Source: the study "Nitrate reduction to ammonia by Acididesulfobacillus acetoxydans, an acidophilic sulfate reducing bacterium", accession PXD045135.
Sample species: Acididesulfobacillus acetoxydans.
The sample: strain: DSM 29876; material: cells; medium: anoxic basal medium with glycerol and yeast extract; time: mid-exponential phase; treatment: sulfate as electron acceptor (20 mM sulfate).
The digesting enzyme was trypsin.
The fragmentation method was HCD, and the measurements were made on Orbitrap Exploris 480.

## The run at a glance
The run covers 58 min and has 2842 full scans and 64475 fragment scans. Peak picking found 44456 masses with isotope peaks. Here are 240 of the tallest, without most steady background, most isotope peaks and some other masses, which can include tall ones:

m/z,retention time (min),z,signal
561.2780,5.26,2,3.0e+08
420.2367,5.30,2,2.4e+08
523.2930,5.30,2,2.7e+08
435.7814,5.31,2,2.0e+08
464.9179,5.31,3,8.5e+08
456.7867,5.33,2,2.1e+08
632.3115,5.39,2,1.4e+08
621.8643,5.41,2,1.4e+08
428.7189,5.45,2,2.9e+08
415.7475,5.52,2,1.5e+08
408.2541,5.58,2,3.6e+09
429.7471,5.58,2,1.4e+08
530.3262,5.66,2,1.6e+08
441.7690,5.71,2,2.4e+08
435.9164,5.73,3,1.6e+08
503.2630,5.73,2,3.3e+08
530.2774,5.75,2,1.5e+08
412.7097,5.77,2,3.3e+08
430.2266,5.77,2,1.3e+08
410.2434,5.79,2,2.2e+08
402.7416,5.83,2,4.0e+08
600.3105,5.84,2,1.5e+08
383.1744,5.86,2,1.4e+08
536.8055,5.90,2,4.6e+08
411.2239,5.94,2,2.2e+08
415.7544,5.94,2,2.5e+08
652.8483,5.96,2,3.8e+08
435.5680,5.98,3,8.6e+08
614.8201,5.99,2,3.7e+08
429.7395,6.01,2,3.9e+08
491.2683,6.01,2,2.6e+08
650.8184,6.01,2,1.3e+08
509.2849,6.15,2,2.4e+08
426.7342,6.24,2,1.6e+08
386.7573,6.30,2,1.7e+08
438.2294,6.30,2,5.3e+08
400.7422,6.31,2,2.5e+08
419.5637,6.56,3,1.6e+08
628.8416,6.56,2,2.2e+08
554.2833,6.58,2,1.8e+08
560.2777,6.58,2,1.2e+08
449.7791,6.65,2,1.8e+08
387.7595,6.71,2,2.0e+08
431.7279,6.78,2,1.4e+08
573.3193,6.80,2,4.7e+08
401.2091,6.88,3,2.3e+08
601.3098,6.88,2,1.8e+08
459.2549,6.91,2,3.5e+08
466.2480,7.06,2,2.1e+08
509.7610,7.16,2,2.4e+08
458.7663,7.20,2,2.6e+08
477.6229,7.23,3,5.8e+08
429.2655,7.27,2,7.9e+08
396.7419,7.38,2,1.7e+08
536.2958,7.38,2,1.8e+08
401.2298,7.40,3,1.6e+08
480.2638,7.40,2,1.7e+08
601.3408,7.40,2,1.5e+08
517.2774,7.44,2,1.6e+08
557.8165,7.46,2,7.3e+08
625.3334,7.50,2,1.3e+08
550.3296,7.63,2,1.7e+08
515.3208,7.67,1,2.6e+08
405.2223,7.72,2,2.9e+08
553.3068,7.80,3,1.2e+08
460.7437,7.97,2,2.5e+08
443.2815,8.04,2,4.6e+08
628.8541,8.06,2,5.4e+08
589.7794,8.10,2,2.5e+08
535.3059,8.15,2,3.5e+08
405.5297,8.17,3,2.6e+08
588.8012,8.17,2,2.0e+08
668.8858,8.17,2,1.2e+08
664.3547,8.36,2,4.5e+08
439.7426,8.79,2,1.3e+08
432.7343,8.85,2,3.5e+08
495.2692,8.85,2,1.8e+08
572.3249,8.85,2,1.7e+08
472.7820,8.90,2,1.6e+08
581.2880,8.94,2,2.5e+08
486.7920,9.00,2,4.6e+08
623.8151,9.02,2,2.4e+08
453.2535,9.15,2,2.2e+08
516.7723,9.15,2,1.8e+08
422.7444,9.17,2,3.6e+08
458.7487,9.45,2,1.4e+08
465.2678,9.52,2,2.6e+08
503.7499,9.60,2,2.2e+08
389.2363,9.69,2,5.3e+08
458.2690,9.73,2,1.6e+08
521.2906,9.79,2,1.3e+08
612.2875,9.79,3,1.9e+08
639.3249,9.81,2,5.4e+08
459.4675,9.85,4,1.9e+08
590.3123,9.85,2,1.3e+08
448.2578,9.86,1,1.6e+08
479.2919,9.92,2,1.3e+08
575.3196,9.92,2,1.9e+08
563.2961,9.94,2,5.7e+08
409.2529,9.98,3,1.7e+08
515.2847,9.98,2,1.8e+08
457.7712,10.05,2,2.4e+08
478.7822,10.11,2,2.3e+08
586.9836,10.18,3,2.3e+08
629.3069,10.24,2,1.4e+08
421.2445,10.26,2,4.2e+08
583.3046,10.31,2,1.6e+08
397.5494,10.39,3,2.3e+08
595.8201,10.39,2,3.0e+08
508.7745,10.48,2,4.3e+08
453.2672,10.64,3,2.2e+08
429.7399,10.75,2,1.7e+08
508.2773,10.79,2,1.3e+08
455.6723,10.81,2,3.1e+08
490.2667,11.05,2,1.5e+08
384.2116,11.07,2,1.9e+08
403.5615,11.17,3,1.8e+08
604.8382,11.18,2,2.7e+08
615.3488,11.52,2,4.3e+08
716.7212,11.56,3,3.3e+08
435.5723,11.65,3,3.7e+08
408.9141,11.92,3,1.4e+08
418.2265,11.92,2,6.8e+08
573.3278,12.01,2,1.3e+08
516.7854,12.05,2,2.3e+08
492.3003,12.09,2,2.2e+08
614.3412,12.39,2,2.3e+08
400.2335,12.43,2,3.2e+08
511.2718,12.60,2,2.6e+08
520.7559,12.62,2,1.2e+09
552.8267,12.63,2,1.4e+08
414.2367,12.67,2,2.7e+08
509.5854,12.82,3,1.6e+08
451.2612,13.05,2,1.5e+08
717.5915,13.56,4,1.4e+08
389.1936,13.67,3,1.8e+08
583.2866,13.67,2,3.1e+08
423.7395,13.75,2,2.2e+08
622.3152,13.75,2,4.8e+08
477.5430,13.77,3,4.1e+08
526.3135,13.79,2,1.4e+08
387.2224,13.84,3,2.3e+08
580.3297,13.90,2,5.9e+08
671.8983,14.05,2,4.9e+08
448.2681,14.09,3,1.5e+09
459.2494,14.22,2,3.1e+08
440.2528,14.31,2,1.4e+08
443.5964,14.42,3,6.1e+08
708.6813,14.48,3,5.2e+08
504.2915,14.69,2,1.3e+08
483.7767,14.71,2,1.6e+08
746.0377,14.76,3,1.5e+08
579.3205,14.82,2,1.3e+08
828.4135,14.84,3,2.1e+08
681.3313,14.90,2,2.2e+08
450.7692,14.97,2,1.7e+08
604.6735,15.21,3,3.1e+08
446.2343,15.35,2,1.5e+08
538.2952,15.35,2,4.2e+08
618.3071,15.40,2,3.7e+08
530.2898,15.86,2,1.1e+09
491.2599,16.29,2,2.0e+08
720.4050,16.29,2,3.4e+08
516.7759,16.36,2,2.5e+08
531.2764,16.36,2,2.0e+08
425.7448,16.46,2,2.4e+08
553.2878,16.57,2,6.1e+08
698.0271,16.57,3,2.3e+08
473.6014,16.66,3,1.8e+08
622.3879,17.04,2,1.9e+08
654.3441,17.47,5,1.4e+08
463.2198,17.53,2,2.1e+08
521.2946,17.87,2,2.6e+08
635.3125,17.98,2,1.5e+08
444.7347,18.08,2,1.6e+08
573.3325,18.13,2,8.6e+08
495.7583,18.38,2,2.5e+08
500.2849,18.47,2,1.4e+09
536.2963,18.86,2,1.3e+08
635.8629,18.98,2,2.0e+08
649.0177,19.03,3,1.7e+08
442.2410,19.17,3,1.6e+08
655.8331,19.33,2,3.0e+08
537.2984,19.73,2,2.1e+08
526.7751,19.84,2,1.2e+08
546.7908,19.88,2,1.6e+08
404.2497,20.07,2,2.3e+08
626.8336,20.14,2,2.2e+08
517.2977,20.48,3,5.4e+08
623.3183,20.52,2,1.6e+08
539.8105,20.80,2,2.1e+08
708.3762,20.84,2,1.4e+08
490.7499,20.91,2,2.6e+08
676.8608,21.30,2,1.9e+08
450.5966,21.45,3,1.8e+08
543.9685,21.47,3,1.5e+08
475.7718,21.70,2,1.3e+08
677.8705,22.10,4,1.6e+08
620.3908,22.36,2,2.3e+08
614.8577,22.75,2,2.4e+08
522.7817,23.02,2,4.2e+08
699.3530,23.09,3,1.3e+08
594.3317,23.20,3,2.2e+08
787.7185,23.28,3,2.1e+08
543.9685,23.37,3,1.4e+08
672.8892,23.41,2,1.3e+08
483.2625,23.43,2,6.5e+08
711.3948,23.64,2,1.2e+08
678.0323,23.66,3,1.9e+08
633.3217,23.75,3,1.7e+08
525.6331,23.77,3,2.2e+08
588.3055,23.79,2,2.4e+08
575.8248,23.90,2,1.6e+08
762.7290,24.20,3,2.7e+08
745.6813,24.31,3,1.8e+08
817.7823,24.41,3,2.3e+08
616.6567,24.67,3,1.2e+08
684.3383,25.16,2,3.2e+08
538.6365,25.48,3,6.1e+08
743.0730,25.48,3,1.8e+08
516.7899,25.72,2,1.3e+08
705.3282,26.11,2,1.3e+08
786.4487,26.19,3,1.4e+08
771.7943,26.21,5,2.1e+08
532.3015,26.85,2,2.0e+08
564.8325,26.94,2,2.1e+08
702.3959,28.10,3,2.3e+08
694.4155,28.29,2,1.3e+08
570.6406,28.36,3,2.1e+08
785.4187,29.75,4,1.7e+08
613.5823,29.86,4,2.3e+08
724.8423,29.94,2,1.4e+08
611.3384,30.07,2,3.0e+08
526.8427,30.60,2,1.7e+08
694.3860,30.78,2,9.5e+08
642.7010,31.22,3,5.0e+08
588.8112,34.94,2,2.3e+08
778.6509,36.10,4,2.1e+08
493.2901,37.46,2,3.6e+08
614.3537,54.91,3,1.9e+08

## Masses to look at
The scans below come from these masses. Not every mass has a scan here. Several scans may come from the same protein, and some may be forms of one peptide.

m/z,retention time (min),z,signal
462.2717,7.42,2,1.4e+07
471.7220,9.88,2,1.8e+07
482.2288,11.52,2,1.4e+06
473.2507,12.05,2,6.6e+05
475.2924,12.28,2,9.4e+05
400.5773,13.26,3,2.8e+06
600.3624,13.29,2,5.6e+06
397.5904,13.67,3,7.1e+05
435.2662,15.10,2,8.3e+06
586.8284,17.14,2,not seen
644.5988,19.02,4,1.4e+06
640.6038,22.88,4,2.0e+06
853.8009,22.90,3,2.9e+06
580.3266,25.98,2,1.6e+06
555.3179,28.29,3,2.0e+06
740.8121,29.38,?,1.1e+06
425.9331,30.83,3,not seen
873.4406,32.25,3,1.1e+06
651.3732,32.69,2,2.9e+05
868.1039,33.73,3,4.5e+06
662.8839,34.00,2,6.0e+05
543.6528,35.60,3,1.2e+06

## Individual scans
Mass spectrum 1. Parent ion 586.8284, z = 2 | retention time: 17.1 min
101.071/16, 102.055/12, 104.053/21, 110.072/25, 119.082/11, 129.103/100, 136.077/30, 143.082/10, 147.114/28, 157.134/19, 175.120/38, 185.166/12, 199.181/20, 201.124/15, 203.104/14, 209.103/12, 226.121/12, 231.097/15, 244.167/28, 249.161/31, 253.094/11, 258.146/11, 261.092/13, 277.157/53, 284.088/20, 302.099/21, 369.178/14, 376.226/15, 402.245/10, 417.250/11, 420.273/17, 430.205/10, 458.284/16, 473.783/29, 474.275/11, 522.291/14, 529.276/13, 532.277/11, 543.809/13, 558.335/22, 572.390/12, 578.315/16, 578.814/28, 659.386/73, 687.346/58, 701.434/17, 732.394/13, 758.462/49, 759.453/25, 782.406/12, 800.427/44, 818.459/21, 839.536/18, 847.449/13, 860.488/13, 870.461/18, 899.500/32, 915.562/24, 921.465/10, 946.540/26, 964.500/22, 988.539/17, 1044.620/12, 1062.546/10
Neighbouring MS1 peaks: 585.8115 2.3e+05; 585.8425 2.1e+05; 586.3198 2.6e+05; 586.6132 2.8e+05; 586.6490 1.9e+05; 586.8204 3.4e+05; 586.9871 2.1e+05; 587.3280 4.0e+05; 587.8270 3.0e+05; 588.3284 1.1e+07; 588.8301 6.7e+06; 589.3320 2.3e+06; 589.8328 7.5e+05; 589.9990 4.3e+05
Assignments: 659.386 = y6; 758.462 = y7; 175.120 = y1; 558.335 = y5; 302.099 = b3; 284.088 = b3-H2O; 870.461 = b9; 101.071 = Q immonium; 522.291 = y10++; 102.055 = a1; 402.245 = y3
Likeliest peptide: EGDIVTGVVQR [high, 90%]

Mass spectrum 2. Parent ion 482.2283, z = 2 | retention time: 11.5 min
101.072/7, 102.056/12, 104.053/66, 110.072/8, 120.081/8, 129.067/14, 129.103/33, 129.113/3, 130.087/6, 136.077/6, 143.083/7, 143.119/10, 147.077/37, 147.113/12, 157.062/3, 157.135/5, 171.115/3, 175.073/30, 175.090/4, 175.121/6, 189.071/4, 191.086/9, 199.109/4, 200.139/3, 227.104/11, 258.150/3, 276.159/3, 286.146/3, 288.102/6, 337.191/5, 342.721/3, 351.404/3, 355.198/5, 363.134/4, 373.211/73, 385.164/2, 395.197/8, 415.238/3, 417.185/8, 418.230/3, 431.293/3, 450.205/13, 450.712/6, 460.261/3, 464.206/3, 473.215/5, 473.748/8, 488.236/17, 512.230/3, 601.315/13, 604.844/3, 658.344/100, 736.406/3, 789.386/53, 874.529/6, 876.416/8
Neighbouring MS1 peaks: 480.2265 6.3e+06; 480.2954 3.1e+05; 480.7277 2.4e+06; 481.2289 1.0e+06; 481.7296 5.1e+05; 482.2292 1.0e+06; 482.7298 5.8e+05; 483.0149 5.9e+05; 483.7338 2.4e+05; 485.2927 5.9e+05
Assignments: 658.344 = y6; 373.211 = y3; 104.053 = M immonium; 789.386 = y7; 147.077 = a2; 129.103 = y1-H2O; 175.073 = b2; 488.236 = y4; 601.315 = y5; 102.056 = E immonium; 147.113 = y1; 227.104 = int(PE); 143.119 = int(GL-CO); 395.197 = y7++; 876.416 = y8; 417.185 = int(MGLD); 288.102 = b3-H2O; 130.087 = y1-NH3; 355.198 = y3-H2O; 199.109 = int(PE-CO); 363.134 = b4; 189.071 = int(MG); 157.062 = b2-H2O; 258.150 = y2-H2O; 171.115 = int(GL); 276.159 = y2
Likeliest peptide: SSMGLDPEK [very high, 99%]

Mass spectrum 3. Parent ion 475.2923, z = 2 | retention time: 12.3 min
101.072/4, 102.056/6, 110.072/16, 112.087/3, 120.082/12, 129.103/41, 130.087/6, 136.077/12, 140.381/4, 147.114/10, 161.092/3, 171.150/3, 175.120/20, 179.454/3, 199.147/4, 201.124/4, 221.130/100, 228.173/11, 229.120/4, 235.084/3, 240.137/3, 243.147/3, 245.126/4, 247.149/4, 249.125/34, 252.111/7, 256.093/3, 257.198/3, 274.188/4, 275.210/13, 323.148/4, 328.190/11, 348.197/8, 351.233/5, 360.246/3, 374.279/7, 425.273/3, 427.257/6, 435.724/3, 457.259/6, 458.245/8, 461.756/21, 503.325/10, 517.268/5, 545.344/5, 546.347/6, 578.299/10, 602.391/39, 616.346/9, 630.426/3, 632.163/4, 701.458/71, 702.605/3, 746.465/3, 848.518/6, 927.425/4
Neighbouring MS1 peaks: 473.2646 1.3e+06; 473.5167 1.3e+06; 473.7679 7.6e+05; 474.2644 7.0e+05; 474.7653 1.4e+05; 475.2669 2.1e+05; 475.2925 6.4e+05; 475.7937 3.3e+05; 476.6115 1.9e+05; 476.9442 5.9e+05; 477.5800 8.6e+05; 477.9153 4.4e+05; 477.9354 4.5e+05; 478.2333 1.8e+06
Assignments: 221.130 = a2; 701.458 = y6; 129.103 = y1-H2O; 602.391 = y5; 249.125 = b2; 275.210 = y2; 120.082 = F immonium; 328.190 = int(VVE); 228.173 = int(VK); 503.325 = y4; 147.114 = y1; 348.197 = b3; 374.279 = y3; 130.087 = y1-NH3; 848.518 = y7; 427.257 = int(VVEV); 102.056 = E immonium; 351.233 = y6++; 229.120 = int(VE); 201.124 = int(VE-CO); 199.147 = int(VV); 171.150 = int(VV-CO); 257.198 = y2-H2O
Likeliest peptide: TFVVEVKK [very high, 99%]

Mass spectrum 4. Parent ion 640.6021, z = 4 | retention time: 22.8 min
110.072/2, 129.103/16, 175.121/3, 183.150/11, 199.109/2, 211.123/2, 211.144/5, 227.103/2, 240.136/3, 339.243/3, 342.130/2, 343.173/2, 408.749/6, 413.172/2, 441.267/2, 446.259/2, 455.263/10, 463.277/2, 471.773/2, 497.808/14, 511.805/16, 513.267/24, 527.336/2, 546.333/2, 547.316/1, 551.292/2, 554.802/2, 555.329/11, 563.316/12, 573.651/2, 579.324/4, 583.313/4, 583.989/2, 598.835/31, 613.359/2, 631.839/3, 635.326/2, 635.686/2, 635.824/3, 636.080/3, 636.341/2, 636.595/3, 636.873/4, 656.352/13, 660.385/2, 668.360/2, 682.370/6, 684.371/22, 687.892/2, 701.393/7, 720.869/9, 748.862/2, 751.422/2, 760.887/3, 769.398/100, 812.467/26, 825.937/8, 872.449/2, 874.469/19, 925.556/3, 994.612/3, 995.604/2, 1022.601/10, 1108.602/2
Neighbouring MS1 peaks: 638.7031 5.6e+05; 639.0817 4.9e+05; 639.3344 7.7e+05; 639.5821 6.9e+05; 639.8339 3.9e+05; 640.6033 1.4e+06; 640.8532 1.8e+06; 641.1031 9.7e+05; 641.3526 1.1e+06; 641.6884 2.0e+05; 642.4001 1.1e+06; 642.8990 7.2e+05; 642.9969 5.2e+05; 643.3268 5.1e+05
Assignments: 769.398 = y14++; 598.835 = y11++; 812.467 = b7; 513.267 = y14+++; 684.371 = b6; 874.469 = y16++; 511.805 = b9++; 656.352 = y12++; 563.316 = y10++; 183.150 = int(PL-CO); 555.329 = b5; 1022.601 = b9; 455.263 = b8++; 720.869 = y13++; 825.937 = y15++; 408.749 = y7++; 682.370 = b12++; 211.144 = int(PL); 579.324 = int(PPDRL); 583.313 = y16+++; 636.595 = precursor-NH3++++ iso1; 994.612 = a9; 339.243 = int(KPL); 760.887 = y14-NH3++; 175.121 = y1; 636.341 = precursor-NH3++++; 554.802 = y10-NH3++; 342.130 = int(PED); 199.109 = int(PE-CO); 1108.602 = y10-NH3; 413.172 = int(PEDA); 872.449 = b16++; 660.385 = y6; 446.259 = b8-H2O++; 527.336 = a5; 343.173 = b3; 227.103 = int(PE); 211.123 = b2-NH3
Likeliest peptide: ARDLVEKPLPEDAPPDRLAIMGR [very high, 99%]

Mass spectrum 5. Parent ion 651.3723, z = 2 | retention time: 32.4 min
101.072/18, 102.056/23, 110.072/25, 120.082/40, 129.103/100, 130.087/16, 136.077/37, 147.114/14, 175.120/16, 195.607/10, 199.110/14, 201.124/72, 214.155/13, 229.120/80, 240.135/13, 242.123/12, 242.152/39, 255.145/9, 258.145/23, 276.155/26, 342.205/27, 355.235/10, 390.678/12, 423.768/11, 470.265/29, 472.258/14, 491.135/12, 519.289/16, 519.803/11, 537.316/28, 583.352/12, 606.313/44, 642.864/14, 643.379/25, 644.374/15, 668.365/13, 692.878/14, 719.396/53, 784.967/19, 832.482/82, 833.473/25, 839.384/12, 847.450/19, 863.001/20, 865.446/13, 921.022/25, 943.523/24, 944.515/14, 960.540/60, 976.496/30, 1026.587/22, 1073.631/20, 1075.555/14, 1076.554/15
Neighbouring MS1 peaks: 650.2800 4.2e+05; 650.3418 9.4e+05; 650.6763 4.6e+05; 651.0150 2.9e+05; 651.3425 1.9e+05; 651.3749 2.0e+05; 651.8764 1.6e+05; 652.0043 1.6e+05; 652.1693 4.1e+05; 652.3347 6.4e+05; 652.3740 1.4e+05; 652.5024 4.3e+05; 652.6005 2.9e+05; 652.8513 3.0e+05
Assignments: 129.103 = y1-H2O; 832.482 = y7; 229.120 = b2; 201.124 = a2; 960.540 = y8; 719.396 = y6; 606.313 = y5; 242.152 = int(LQ); 470.265 = b4; 537.316 = y9++; 342.205 = b3; 276.155 = y2; 943.523 = y8-NH3; 258.145 = y2-H2O; 102.056 = E immonium; 1026.587 = b9; 1073.631 = y9; 101.072 = Q immonium; 130.087 = y1-NH3; 472.258 = y8-NH3++; 642.864 = precursor-NH3++; 147.114 = y1; 214.155 = int(LQ-CO); 583.352 = b5; 355.235 = int(LLQ)
Likeliest peptide: DLLQIISKDEK [very high, 99%]

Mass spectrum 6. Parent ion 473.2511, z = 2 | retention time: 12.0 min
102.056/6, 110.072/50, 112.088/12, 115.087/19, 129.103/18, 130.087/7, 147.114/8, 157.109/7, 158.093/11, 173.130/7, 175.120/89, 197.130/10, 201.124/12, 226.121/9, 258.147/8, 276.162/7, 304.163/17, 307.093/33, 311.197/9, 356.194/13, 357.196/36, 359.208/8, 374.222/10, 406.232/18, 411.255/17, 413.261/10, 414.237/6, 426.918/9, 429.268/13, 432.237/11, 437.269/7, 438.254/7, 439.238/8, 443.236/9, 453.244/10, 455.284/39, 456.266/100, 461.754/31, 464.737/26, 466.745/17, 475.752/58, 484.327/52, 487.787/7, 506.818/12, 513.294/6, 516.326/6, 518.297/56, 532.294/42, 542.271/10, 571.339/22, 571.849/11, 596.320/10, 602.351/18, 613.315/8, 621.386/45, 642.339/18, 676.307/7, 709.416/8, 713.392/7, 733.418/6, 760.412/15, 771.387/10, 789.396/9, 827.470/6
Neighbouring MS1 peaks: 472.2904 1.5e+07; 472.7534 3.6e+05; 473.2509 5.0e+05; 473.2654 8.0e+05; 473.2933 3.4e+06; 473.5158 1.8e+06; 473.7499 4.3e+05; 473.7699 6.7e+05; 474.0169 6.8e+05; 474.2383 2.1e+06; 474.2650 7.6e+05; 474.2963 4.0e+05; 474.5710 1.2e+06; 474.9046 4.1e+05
Assignments: 175.120 = y1; 464.737 = precursor-NH3++; 642.339 = b5; 304.163 = y2; 112.088 = R-NH3 immonium; 158.093 = y1-NH3; 771.387 = b6; 789.396 = y6; 157.109 = y1-H2O; 676.307 = y5; 102.056 = E immonium; 513.294 = b4
Likeliest peptide: RLGWEER [moderate, 75%]; or none of these [very low, 25%]

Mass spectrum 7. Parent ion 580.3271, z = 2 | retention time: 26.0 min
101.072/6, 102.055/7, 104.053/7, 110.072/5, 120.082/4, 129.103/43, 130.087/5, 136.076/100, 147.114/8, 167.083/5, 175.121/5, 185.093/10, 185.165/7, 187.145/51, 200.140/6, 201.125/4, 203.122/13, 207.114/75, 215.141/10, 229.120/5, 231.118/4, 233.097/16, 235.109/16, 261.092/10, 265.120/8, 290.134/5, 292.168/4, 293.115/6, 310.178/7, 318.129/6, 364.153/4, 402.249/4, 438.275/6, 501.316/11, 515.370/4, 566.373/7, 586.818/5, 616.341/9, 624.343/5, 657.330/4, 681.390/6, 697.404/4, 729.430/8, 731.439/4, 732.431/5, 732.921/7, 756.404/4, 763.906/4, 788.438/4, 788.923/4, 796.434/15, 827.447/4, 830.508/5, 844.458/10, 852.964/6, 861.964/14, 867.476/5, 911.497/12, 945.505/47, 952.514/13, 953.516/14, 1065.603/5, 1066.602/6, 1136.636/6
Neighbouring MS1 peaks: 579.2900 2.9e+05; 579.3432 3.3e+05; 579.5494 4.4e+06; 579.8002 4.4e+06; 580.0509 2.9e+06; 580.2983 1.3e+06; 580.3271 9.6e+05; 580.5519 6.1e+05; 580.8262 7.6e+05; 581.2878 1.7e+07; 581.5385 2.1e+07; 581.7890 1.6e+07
Assignments: 187.145 = a2; 945.505 = y8; 501.316 = y4; 215.141 = b2; 844.458 = y7; 616.341 = y5; 729.430 = y6; 175.121 = y1; 402.249 = y3
Likeliest peptide: TITDLDVLNR [high, 90%]
Probably co-isolated: AYEMVEEAKQALGVDDKKYK/4 at m/z 579.55, with 147.114 = y1; 235.109 = b2; 310.178 = y2; 364.153 = b3; 438.275 = y3; 566.373 = y4; 952.514 = y8; 1065.603 = y9; 1136.636 = y10

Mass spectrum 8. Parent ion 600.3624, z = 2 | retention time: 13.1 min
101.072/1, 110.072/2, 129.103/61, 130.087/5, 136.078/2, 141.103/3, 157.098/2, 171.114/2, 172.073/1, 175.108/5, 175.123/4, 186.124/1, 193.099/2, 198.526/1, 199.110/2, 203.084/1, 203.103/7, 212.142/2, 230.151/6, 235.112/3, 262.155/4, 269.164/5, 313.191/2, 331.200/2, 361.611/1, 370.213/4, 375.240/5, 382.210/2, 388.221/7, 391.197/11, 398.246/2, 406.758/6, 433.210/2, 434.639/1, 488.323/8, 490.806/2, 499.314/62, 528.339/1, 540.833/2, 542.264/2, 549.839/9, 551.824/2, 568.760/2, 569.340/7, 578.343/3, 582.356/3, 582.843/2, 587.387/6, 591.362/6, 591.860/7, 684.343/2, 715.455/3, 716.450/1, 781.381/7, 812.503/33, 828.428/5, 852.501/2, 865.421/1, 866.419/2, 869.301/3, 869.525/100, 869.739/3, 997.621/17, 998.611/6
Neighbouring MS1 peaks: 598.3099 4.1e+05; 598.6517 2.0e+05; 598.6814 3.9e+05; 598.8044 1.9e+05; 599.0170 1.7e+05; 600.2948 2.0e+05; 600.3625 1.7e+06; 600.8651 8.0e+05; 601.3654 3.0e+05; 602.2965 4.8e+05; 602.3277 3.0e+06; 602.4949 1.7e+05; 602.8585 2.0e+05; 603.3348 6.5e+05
Assignments: 869.525 = y8; 499.314 = y9++; 812.503 = y7; 997.621 = y9; 549.839 = y10++; 488.323 = y4; 388.221 = b4; 203.103 = b2; 591.860 = precursor-H2O++ iso1; 230.151 = int(TK); 587.387 = y5; 591.362 = precursor-H2O++; 406.758 = y7++; 375.240 = y3; 175.108 = a2; 370.213 = b4-H2O; 262.155 = y2; 175.123 = y1; 715.455 = y6; 490.806 = y9-NH3++; 331.200 = b3; 313.191 = b3-H2O; 852.501 = y8-NH3; 398.246 = y7-NH3++; 212.142 = int(TK-H2O); 382.210 = int(GPQV); 540.833 = y10-H2O++; 101.072 = Q immonium; 186.124 = int(KG)
Likeliest peptide: TTKGPQVLLSR [very high, 99%]

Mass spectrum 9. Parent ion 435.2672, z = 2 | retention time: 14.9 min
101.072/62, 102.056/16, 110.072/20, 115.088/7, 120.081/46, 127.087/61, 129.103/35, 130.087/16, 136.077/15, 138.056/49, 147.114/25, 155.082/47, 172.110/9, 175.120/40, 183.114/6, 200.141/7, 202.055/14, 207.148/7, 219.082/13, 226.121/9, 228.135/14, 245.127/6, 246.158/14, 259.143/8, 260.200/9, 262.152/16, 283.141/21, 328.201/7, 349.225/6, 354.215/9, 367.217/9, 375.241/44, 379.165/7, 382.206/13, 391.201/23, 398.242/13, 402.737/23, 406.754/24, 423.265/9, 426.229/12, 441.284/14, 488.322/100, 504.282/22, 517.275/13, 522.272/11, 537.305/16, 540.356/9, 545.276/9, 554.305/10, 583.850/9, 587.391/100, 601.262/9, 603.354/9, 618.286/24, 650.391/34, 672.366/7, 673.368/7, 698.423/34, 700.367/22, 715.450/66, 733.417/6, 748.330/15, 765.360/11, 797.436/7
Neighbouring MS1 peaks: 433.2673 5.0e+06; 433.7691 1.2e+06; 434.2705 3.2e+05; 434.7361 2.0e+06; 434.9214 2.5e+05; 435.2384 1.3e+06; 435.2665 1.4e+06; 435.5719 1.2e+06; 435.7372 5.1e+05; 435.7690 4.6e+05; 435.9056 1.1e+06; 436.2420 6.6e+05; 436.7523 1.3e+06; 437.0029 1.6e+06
Relative to scan 8, the neutral mass is about 330.19 Da lighter. Recurring here: that scan's y1, y2, y3, y4, y5, y6 and y7++.
Assignments: 488.322 = y4; 587.391 = y5; 715.450 = y6; 101.072 = Q immonium; 127.087 = a2; 155.082 = b2; 375.241 = y3; 175.120 = y1; 698.423 = y6-NH3; 406.754 = y7++; 283.141 = b3; 262.152 = y2; 228.135 = int(QV); 398.242 = y7-NH3++; 382.206 = b4; 354.215 = a4; 226.121 = int(PQ); 245.127 = y2-NH3; 349.225 = y6-H2O++
Likeliest peptide: GPQVLLSR [very high, 99%]
Probably co-isolated: AKQIVFNEEAR/3 at m/z 435.57, with 200.141 = b2; 246.158 = y2; 328.201 = b3; 441.284 = b4; 540.356 = b5; 618.286 = y5; 765.360 = y6

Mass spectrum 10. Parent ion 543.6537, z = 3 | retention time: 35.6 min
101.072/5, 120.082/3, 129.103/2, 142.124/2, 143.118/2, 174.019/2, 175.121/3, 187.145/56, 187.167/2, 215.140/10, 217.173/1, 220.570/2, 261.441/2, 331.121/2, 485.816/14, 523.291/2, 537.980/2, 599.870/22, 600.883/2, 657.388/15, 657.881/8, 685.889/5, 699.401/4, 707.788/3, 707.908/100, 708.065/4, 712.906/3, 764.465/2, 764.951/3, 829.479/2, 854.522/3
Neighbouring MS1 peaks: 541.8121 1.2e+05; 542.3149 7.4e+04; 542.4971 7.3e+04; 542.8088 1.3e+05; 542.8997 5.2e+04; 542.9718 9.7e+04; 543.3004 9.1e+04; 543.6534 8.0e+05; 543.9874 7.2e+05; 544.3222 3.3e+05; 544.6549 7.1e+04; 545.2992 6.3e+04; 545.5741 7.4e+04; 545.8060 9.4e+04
Assignments: 707.908 = y12++; 187.145 = a2; 599.870 = y10++; 657.388 = y11++; 485.816 = y8++; 215.140 = b2; 699.401 = y12-NH3++; 175.121 = y1; 854.522 = y7-NH3; 537.980 = precursor-NH3+++; 764.465 = y13++
Likeliest peptide: TITDLDVLNRIISR [high, 90%]

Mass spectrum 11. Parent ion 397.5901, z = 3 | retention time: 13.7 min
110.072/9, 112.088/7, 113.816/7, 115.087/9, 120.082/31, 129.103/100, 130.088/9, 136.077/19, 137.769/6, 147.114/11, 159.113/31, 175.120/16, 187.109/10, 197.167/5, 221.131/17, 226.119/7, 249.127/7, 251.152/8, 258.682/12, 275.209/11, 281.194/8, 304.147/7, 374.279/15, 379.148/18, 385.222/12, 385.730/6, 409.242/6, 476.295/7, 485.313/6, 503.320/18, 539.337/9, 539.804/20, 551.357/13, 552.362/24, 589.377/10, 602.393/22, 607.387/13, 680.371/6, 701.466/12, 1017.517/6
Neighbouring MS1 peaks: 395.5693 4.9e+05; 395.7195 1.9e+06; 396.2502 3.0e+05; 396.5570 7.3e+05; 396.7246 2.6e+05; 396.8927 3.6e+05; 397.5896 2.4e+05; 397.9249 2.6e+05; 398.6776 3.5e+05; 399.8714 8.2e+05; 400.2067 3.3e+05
Relative to scan 3, this peptide measures about 241.18 Da heavier. Recurring here: scan 3's y1, y2, y3, y4, y5 and y6. Moved by the same mass: that scan's b3 to 589.377 (b5 here).
Assignments: 129.103 = y1-H2O; 120.082 = F immonium; 602.393 = y5; 503.320 = y4; 374.279 = y3; 701.466 = y6; 275.209 = y2; 147.114 = y1; 589.377 = b5; 539.337 = y9++; 130.088 = y1-NH3; 485.313 = y4-H2O; 409.242 = b7++
Likeliest peptide: IKTFVVEVKK [very high, 99%]

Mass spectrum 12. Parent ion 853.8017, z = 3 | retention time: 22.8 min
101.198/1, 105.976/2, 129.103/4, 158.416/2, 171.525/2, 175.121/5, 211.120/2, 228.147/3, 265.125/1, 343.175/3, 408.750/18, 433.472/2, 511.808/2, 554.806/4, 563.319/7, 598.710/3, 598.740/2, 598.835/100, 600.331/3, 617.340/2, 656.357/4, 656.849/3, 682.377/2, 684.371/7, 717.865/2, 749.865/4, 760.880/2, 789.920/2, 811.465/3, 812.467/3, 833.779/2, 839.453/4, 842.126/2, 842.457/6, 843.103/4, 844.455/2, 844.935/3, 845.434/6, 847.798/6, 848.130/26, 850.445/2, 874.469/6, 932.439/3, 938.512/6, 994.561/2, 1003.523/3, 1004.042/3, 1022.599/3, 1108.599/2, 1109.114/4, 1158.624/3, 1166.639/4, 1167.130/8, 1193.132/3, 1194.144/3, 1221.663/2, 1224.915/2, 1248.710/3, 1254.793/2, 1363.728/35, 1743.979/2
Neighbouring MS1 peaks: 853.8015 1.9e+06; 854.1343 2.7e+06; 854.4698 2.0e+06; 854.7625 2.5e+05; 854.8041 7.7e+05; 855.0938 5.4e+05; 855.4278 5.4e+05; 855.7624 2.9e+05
Same neutral mass as scan 4, in a different charge state and at about the same time. Recurring here: scan 4's b9++, b12++, y1, y7++, y10++, y11++, y12++ and y16++.
Assignments: 598.835 = y11++; 1363.728 = b12; 848.130 = precursor-NH3+++; 408.750 = y7++; 684.371 = b6; 563.319 = y10++; 938.512 = y17++; 847.798 = precursor-H2O+++; 874.469 = y16++; 175.121 = y1; 656.357 = y12++; 554.806 = y10-NH3++; 1109.114 = y20++; 1166.639 = y21++; 343.175 = b3; 812.467 = b7; 1248.710 = b11; 1022.599 = b9; 228.147 = b2; 1193.132 = b22++; 211.120 = b2-NH3; 1108.599 = y10-NH3; 760.880 = y14-NH3++; 511.808 = b9++; 682.377 = b12++
Likeliest peptide: ARDLVEKPLPEDAPPDRLAIMGR [high, 90%]

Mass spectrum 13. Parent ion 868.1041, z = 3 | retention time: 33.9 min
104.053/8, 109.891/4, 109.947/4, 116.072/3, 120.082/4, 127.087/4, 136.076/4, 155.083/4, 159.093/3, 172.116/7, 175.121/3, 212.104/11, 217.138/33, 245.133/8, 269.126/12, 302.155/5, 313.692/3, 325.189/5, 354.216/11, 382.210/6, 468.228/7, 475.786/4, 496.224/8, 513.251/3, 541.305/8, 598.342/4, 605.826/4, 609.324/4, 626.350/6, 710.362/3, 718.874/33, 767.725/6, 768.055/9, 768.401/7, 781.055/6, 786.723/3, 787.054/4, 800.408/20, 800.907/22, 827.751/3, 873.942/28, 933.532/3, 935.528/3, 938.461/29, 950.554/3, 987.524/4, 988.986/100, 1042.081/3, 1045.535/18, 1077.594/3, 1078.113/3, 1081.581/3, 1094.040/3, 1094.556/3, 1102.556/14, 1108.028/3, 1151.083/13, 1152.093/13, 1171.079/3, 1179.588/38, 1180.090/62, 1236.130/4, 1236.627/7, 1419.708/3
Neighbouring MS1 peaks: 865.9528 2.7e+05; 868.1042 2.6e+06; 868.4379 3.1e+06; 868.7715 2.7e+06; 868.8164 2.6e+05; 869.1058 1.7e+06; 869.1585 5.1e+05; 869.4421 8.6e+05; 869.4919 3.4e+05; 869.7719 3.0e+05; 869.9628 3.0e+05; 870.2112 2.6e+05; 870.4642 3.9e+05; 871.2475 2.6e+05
Assignments: 988.986 = y16++; 1180.090 = y20++ iso1; 1179.588 = y20++; 217.138 = a2; 718.874 = y12++; 938.461 = y15++; 873.942 = y14++; 800.907 = y13++ iso1; 800.408 = y13++; 1045.535 = y17++; 1102.556 = y18++; 1151.083 = y19++; 269.126 = int(GPN); 212.104 = int(PN); 768.055 = y19+++ iso1; 541.305 = y9++; 104.053 = M immonium; 245.133 = b2; 496.224 = b5-NH3; 1236.627 = y21++ iso1; 767.725 = y19+++; 382.210 = int(LGPN); 302.155 = b3; 325.189 = int(PNI); 136.076 = Y immonium; 787.054 = y20+++ iso1; 1236.130 = y21++; 127.087 = int(GP-CO); 475.786 = y8++; 120.082 = F immonium; 155.083 = int(GP); 605.826 = y10++; 1171.079 = y20-NH3++; 313.692 = y5++; 175.121 = y1; 513.251 = b5; 933.532 = y8-NH3; 1419.708 = y12-NH3; 950.554 = y8; 1094.040 = y18-NH3++; 710.362 = b7-NH3; 786.723 = y20+++
Likeliest peptide: MLGPNITEFYPEEMPNLPPRTR [very high, 99%]

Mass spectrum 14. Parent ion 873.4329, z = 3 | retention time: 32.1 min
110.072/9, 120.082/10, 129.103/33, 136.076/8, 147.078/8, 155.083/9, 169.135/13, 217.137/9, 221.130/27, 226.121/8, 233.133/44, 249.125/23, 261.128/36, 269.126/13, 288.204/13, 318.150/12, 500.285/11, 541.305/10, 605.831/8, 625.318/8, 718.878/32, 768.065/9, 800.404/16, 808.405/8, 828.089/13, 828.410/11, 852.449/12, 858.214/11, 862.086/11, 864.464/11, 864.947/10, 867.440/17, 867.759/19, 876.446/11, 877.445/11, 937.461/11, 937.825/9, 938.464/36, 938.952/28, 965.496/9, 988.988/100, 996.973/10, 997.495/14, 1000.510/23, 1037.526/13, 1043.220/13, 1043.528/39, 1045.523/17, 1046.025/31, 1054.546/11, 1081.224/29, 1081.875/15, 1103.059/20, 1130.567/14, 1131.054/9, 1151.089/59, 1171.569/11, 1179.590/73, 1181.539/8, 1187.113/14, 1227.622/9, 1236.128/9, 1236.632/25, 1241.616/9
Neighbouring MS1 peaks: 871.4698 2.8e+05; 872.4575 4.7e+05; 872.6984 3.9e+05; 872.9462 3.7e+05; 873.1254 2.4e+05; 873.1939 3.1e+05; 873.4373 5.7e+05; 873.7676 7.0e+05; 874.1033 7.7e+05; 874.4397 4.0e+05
Relative to scan 13, this peptide measures about 15.99 Da heavier. Recurring here: that scan's y12++, y13++, y15++, y16++, y17++, y19++, y20++ and y21++. Shifted by that mass: scan 13's b3 to 318.150.
Assignments: 988.988 = y16++; 1179.590 = y20++; 1151.089 = y19++; 233.133 = a2; 938.464 = y15++; 261.128 = b2; 718.878 = y12++; 1046.025 = y17++ iso1; 1236.632 = y21++ iso1; 867.759 = precursor-NH3+++; 867.440 = precursor-H2O+++; 1045.523 = y17++; 800.404 = y13++; 269.126 = int(GPN); 318.150 = b3; 120.082 = F immonium; 864.947 = y14-H2O++; 541.305 = y9++; 1227.622 = y21-NH3++; 1236.128 = y21++; 155.083 = int(GP); 605.831 = y10++; 136.076 = Y immonium
Likeliest peptide: M(ox)LGPNITEFYPEEMPNLPPRTR [high, 90%]

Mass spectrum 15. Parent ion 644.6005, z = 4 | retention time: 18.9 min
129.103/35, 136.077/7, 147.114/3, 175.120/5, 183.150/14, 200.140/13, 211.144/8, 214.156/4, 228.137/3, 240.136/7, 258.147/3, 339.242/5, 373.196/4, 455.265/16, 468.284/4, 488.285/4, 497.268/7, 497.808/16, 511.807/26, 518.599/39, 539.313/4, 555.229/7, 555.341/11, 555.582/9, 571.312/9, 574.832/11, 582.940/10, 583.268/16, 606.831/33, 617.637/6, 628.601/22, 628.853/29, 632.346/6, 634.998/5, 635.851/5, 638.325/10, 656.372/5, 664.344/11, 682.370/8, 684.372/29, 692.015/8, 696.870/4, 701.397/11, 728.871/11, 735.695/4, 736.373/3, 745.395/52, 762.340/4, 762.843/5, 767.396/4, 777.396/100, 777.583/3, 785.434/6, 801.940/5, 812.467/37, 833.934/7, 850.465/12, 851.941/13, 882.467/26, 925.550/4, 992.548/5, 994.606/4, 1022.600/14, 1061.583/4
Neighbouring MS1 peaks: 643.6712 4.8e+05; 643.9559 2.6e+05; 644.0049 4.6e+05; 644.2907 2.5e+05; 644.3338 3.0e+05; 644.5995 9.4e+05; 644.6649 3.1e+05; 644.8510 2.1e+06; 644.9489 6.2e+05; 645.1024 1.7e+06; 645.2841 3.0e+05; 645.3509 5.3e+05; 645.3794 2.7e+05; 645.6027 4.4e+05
Against scan 12, this peptide measures about 15.99 Da heavier. Shared peaks include that scan's b6, b7, b9, b9++, b12++ and y1. Moved by the same mass, divided by the ion's charge: that scan's y10++ to 571.312, y11++ to 606.831, y12++ to 664.344, y16++ to 882.467.
Assignments: 777.396 = y14++; 745.395 = y14-CH4SO++; 518.599 = y14+++; 812.467 = b7; 606.831 = y11++; 684.372 = b6; 628.853 = precursor-CH4SO++++ iso1; 511.807 = b9++; 882.467 = y16++; 628.601 = precursor-CH4SO++++; 455.265 = b8++; 1022.600 = b9; 183.150 = int(PL-CO); 850.465 = y16-CH4SO++; 574.832 = y11-CH4SO++; 728.871 = y13++; 664.344 = y12++; 571.312 = y10++; 211.144 = int(PL); 682.370 = b12++; 833.934 = y15++; 240.136 = int(EK-H2O); 632.346 = y12-CH4SO++; 656.372 = a6; 801.940 = y15-CH4SO++; 175.120 = y1; 339.242 = int(KPL); 994.606 = a9; 539.313 = y10-CH4SO++; 468.284 = int(EKPL); 696.870 = y13-CH4SO++; 258.147 = int(EK)
Likeliest peptide: ARDLVEKPLPEDAPPDRLAIM(ox)GR [high, 90%]

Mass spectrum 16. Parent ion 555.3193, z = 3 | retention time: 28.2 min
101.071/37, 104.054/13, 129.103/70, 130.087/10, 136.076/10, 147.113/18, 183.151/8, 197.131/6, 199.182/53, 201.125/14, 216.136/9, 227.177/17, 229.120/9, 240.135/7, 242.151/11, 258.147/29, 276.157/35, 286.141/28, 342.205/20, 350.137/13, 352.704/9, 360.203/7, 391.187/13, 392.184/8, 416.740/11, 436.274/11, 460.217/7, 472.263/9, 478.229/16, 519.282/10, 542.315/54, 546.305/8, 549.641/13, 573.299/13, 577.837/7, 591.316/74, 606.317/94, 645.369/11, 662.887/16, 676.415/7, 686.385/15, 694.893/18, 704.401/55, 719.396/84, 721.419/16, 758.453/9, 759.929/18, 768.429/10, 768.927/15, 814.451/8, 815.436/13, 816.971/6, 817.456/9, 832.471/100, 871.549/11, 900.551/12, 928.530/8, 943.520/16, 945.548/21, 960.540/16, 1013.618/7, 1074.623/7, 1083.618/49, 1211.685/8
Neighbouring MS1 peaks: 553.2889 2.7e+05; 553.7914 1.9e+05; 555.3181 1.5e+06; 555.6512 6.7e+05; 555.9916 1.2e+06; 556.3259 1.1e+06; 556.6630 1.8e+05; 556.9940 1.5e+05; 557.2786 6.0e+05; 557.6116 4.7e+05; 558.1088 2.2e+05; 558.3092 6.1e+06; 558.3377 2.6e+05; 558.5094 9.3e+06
Compared with scan 5, this peptide measures about 362.21 Da heavier. Recurring here: scan 5's y1, y2, y5, y6 and y8. Moved by the same mass: that scan's b2 to 591.316 (b5 here), b3 to 704.401 (b6 here), b4 to 832.471 (b7 here), b5 to 945.548 (b8 here).
Assignments: 832.471 = b7; 606.317 = y5; 719.396 = y6; 591.316 = b5; 129.103 = y1-H2O; 704.401 = b6; 101.071 = Q immonium; 276.157 = y2; 258.147 = y2-H2O; 945.548 = b8; 694.893 = b12++; 147.113 = y1; 960.540 = y8; 943.520 = y8-NH3; 478.229 = b4; 686.385 = b6-H2O; 768.927 = y13++ iso1; 201.125 = int(IS); 573.299 = b5-H2O; 815.436 = b7-NH3; 391.187 = y3; 549.641 = precursor-NH3+++; 350.137 = int(AYD); 242.151 = int(LQ); 416.740 = b7++; 136.076 = Y immonium; 130.087 = y1-NH3; 519.282 = y4; 768.429 = y13++; 472.263 = y8-NH3++; 229.120 = int(DL); 216.136 = int(SK); 352.704 = b6++; 814.451 = b7-H2O; 392.184 = int(YDL); 928.530 = b8-NH3; 460.217 = b4-H2O; 360.203 = y6++
Likeliest peptide: KAYDLLQIISKDEK [very high, 99%]
Probably co-isolated: LLDLGAPDIIVRNEK/3 at m/z 555.99, with 227.177 = b2; 342.205 = b3; 546.305 = y4; 645.369 = y5; 758.453 = y6; 1083.618 = y9; 1211.685 = y11

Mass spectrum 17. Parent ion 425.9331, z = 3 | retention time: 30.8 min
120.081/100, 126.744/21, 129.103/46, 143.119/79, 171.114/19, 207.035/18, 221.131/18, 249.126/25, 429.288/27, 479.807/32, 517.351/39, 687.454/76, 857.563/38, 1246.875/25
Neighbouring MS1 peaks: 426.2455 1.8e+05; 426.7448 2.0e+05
Assignments: 120.081 = F immonium; 143.119 = a2; 687.454 = y6; 517.351 = y4; 857.563 = y8; 479.807 = y9++; 429.288 = y8++; 249.126 = int(FT); 171.114 = b2; 221.131 = int(FT-CO)
Likeliest peptide: GLFTGLGITLKR [high, 90%]

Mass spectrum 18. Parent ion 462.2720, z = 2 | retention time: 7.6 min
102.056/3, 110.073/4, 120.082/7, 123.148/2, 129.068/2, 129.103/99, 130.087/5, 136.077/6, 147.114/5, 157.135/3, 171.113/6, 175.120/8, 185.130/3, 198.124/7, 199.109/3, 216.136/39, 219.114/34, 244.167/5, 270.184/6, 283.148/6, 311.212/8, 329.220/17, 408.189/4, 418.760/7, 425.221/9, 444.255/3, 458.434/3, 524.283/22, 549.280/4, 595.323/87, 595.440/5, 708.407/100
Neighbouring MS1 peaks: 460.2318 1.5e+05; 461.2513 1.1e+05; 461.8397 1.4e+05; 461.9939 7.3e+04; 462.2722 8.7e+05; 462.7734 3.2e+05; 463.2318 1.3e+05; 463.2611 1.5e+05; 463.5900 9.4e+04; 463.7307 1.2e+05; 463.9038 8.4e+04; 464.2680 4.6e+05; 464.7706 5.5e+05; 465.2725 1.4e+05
Assignments: 708.407 = y6; 595.323 = y5; 216.136 = b2; 524.283 = y4; 329.220 = b3; 425.221 = y3; 175.120 = y1; 311.212 = b3-H2O; 198.124 = b2-H2O; 418.760 = y7++; 171.113 = int(AV); 136.077 = Y immonium; 408.189 = y3-NH3; 157.135 = int(IA-CO); 185.130 = int(IA); 199.109 = b2-NH3
Likeliest peptide: SKIAVYSR [very high, 99%]

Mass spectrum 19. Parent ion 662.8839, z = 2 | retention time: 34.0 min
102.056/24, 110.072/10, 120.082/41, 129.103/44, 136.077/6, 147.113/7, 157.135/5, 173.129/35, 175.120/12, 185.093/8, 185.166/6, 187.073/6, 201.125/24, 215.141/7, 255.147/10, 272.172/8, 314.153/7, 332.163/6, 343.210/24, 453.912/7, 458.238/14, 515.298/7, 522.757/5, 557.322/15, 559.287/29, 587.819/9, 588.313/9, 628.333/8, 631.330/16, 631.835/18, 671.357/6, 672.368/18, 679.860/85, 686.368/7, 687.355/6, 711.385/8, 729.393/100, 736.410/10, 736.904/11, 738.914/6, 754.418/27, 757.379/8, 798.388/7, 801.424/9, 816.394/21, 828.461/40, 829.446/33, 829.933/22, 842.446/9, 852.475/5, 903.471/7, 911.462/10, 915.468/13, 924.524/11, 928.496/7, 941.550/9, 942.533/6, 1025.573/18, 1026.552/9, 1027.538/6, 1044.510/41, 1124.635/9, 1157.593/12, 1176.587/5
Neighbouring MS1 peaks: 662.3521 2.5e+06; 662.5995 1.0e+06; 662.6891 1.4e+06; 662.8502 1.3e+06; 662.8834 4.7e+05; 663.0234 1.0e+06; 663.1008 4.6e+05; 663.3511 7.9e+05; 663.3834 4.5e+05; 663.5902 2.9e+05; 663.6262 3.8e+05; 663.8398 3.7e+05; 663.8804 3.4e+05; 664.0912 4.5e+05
Assignments: 129.103 = y1-H2O; 120.082 = F immonium; 173.129 = a2; 754.418 = y6; 201.125 = b2; 1025.573 = y9; 924.524 = y8; 736.410 = y6-H2O; 1124.635 = y10; 147.113 = y1; 136.077 = Y immonium
Likeliest peptide: SIVTGLPFVTYK [high, 90%]

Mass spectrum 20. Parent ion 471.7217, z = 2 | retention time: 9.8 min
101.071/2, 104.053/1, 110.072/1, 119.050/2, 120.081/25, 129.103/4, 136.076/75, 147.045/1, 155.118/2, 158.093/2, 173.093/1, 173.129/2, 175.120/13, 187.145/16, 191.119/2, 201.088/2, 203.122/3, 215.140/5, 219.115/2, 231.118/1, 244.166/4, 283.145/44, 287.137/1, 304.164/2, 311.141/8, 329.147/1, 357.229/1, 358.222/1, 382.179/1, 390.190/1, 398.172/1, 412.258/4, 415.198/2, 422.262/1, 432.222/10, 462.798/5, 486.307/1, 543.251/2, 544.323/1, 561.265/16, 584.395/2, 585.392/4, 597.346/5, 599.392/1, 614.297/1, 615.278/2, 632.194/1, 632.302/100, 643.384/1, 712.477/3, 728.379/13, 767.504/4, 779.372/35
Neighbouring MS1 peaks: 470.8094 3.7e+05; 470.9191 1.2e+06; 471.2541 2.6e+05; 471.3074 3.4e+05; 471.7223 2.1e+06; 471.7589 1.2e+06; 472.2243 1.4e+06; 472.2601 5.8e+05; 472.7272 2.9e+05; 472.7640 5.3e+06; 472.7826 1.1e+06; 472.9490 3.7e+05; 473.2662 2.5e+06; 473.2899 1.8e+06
Assignments: 632.302 = y5; 136.076 = Y immonium; 283.145 = a2; 779.372 = y6; 120.081 = F immonium; 561.265 = y4; 175.120 = y1; 432.222 = y3; 311.141 = b2; 101.071 = Q immonium; 615.278 = y5-NH3; 543.251 = y4-H2O; 415.198 = y3-NH3; 304.164 = y2; 191.119 = int(FA-CO); 201.088 = int(AE); 219.115 = int(FA); 158.093 = y1-NH3; 390.190 = y6++; 287.137 = y2-NH3; 173.093 = int(AE-CO); 382.179 = b3; 329.147 = int(AEQ); 614.297 = y5-H2O
Likeliest peptide: YFAEQER [very high, 99%]

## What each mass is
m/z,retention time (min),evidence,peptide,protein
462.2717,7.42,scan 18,SKIAVYSR,nusA
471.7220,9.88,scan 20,YFAEQER,nusA
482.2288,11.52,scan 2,SSMGLDPEK,nuoI
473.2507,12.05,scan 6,RLGWEER (uncertain),"hemC, if the peptide is right"
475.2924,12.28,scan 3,TFVVEVKK,nusA
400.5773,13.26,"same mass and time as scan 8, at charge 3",TTKGPQVLLSR,nusA
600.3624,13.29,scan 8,TTKGPQVLLSR,nusA
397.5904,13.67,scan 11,IKTFVVEVKK,nusA
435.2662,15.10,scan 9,GPQVLLSR,nusA
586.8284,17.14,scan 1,EGDIVTGVVQR,nusA
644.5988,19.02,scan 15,ARDLVEKPLPEDAPPDRLAIM(ox)GR,UTP--glucose-1-phosphate uridylyltransferase (A0A8S0WVJ6)
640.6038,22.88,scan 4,ARDLVEKPLPEDAPPDRLAIMGR,UTP--glucose-1-phosphate uridylyltransferase (A0A8S0WVJ6)
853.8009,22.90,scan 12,ARDLVEKPLPEDAPPDRLAIMGR,UTP--glucose-1-phosphate uridylyltransferase (A0A8S0WVJ6)
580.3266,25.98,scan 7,TITDLDVLNR,PD-(D/E)XK nuclease family transposase (A0A8S0X265)
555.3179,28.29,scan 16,KAYDLLQIISKDEK,PD-(D/E)XK nuclease family transposase (A0A8S0X265)
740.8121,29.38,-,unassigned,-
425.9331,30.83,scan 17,GLFTGLGITLKR,nuoI
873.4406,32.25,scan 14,M(ox)LGPNITEFYPEEMPNLPPRTR,nuoI
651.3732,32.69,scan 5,DLLQIISKDEK,PD-(D/E)XK nuclease family transposase (A0A8S0X265)
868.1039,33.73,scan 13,MLGPNITEFYPEEMPNLPPRTR,nuoI
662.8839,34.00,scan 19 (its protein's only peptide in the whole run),SIVTGLPFVTYK,Riboflavin biosynthesis protein RibD (A0A8S0WPC9) (rests on one peptide)
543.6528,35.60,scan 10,TITDLDVLNRIISR,PD-(D/E)XK nuclease family transposase (A0A8S0X265)

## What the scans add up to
- Scans 1, 3, 8, 9, 11, 18 and 20: 7 peptides of Transcription termination/antitermination protein NusA (nusA, A0A8S0X0F1). These scans cover residues 134-144, 178-198, 233-240 and 619-625 of its 636 residues.
- Scans 2, 13, 14 and 17: 3 peptides of NADH-quinone oxidoreductase subunit I (nuoI, A0A8S0W9L9). These scans cover residues 5-47 of its 136 residues.
- Scans 5, 7, 10 and 16: 4 peptides of PD-(D/E)XK nuclease family transposase (DEACI_2145, A0A8S0X265). These scans cover residues 226-239 and 310-323 of its 344 residues.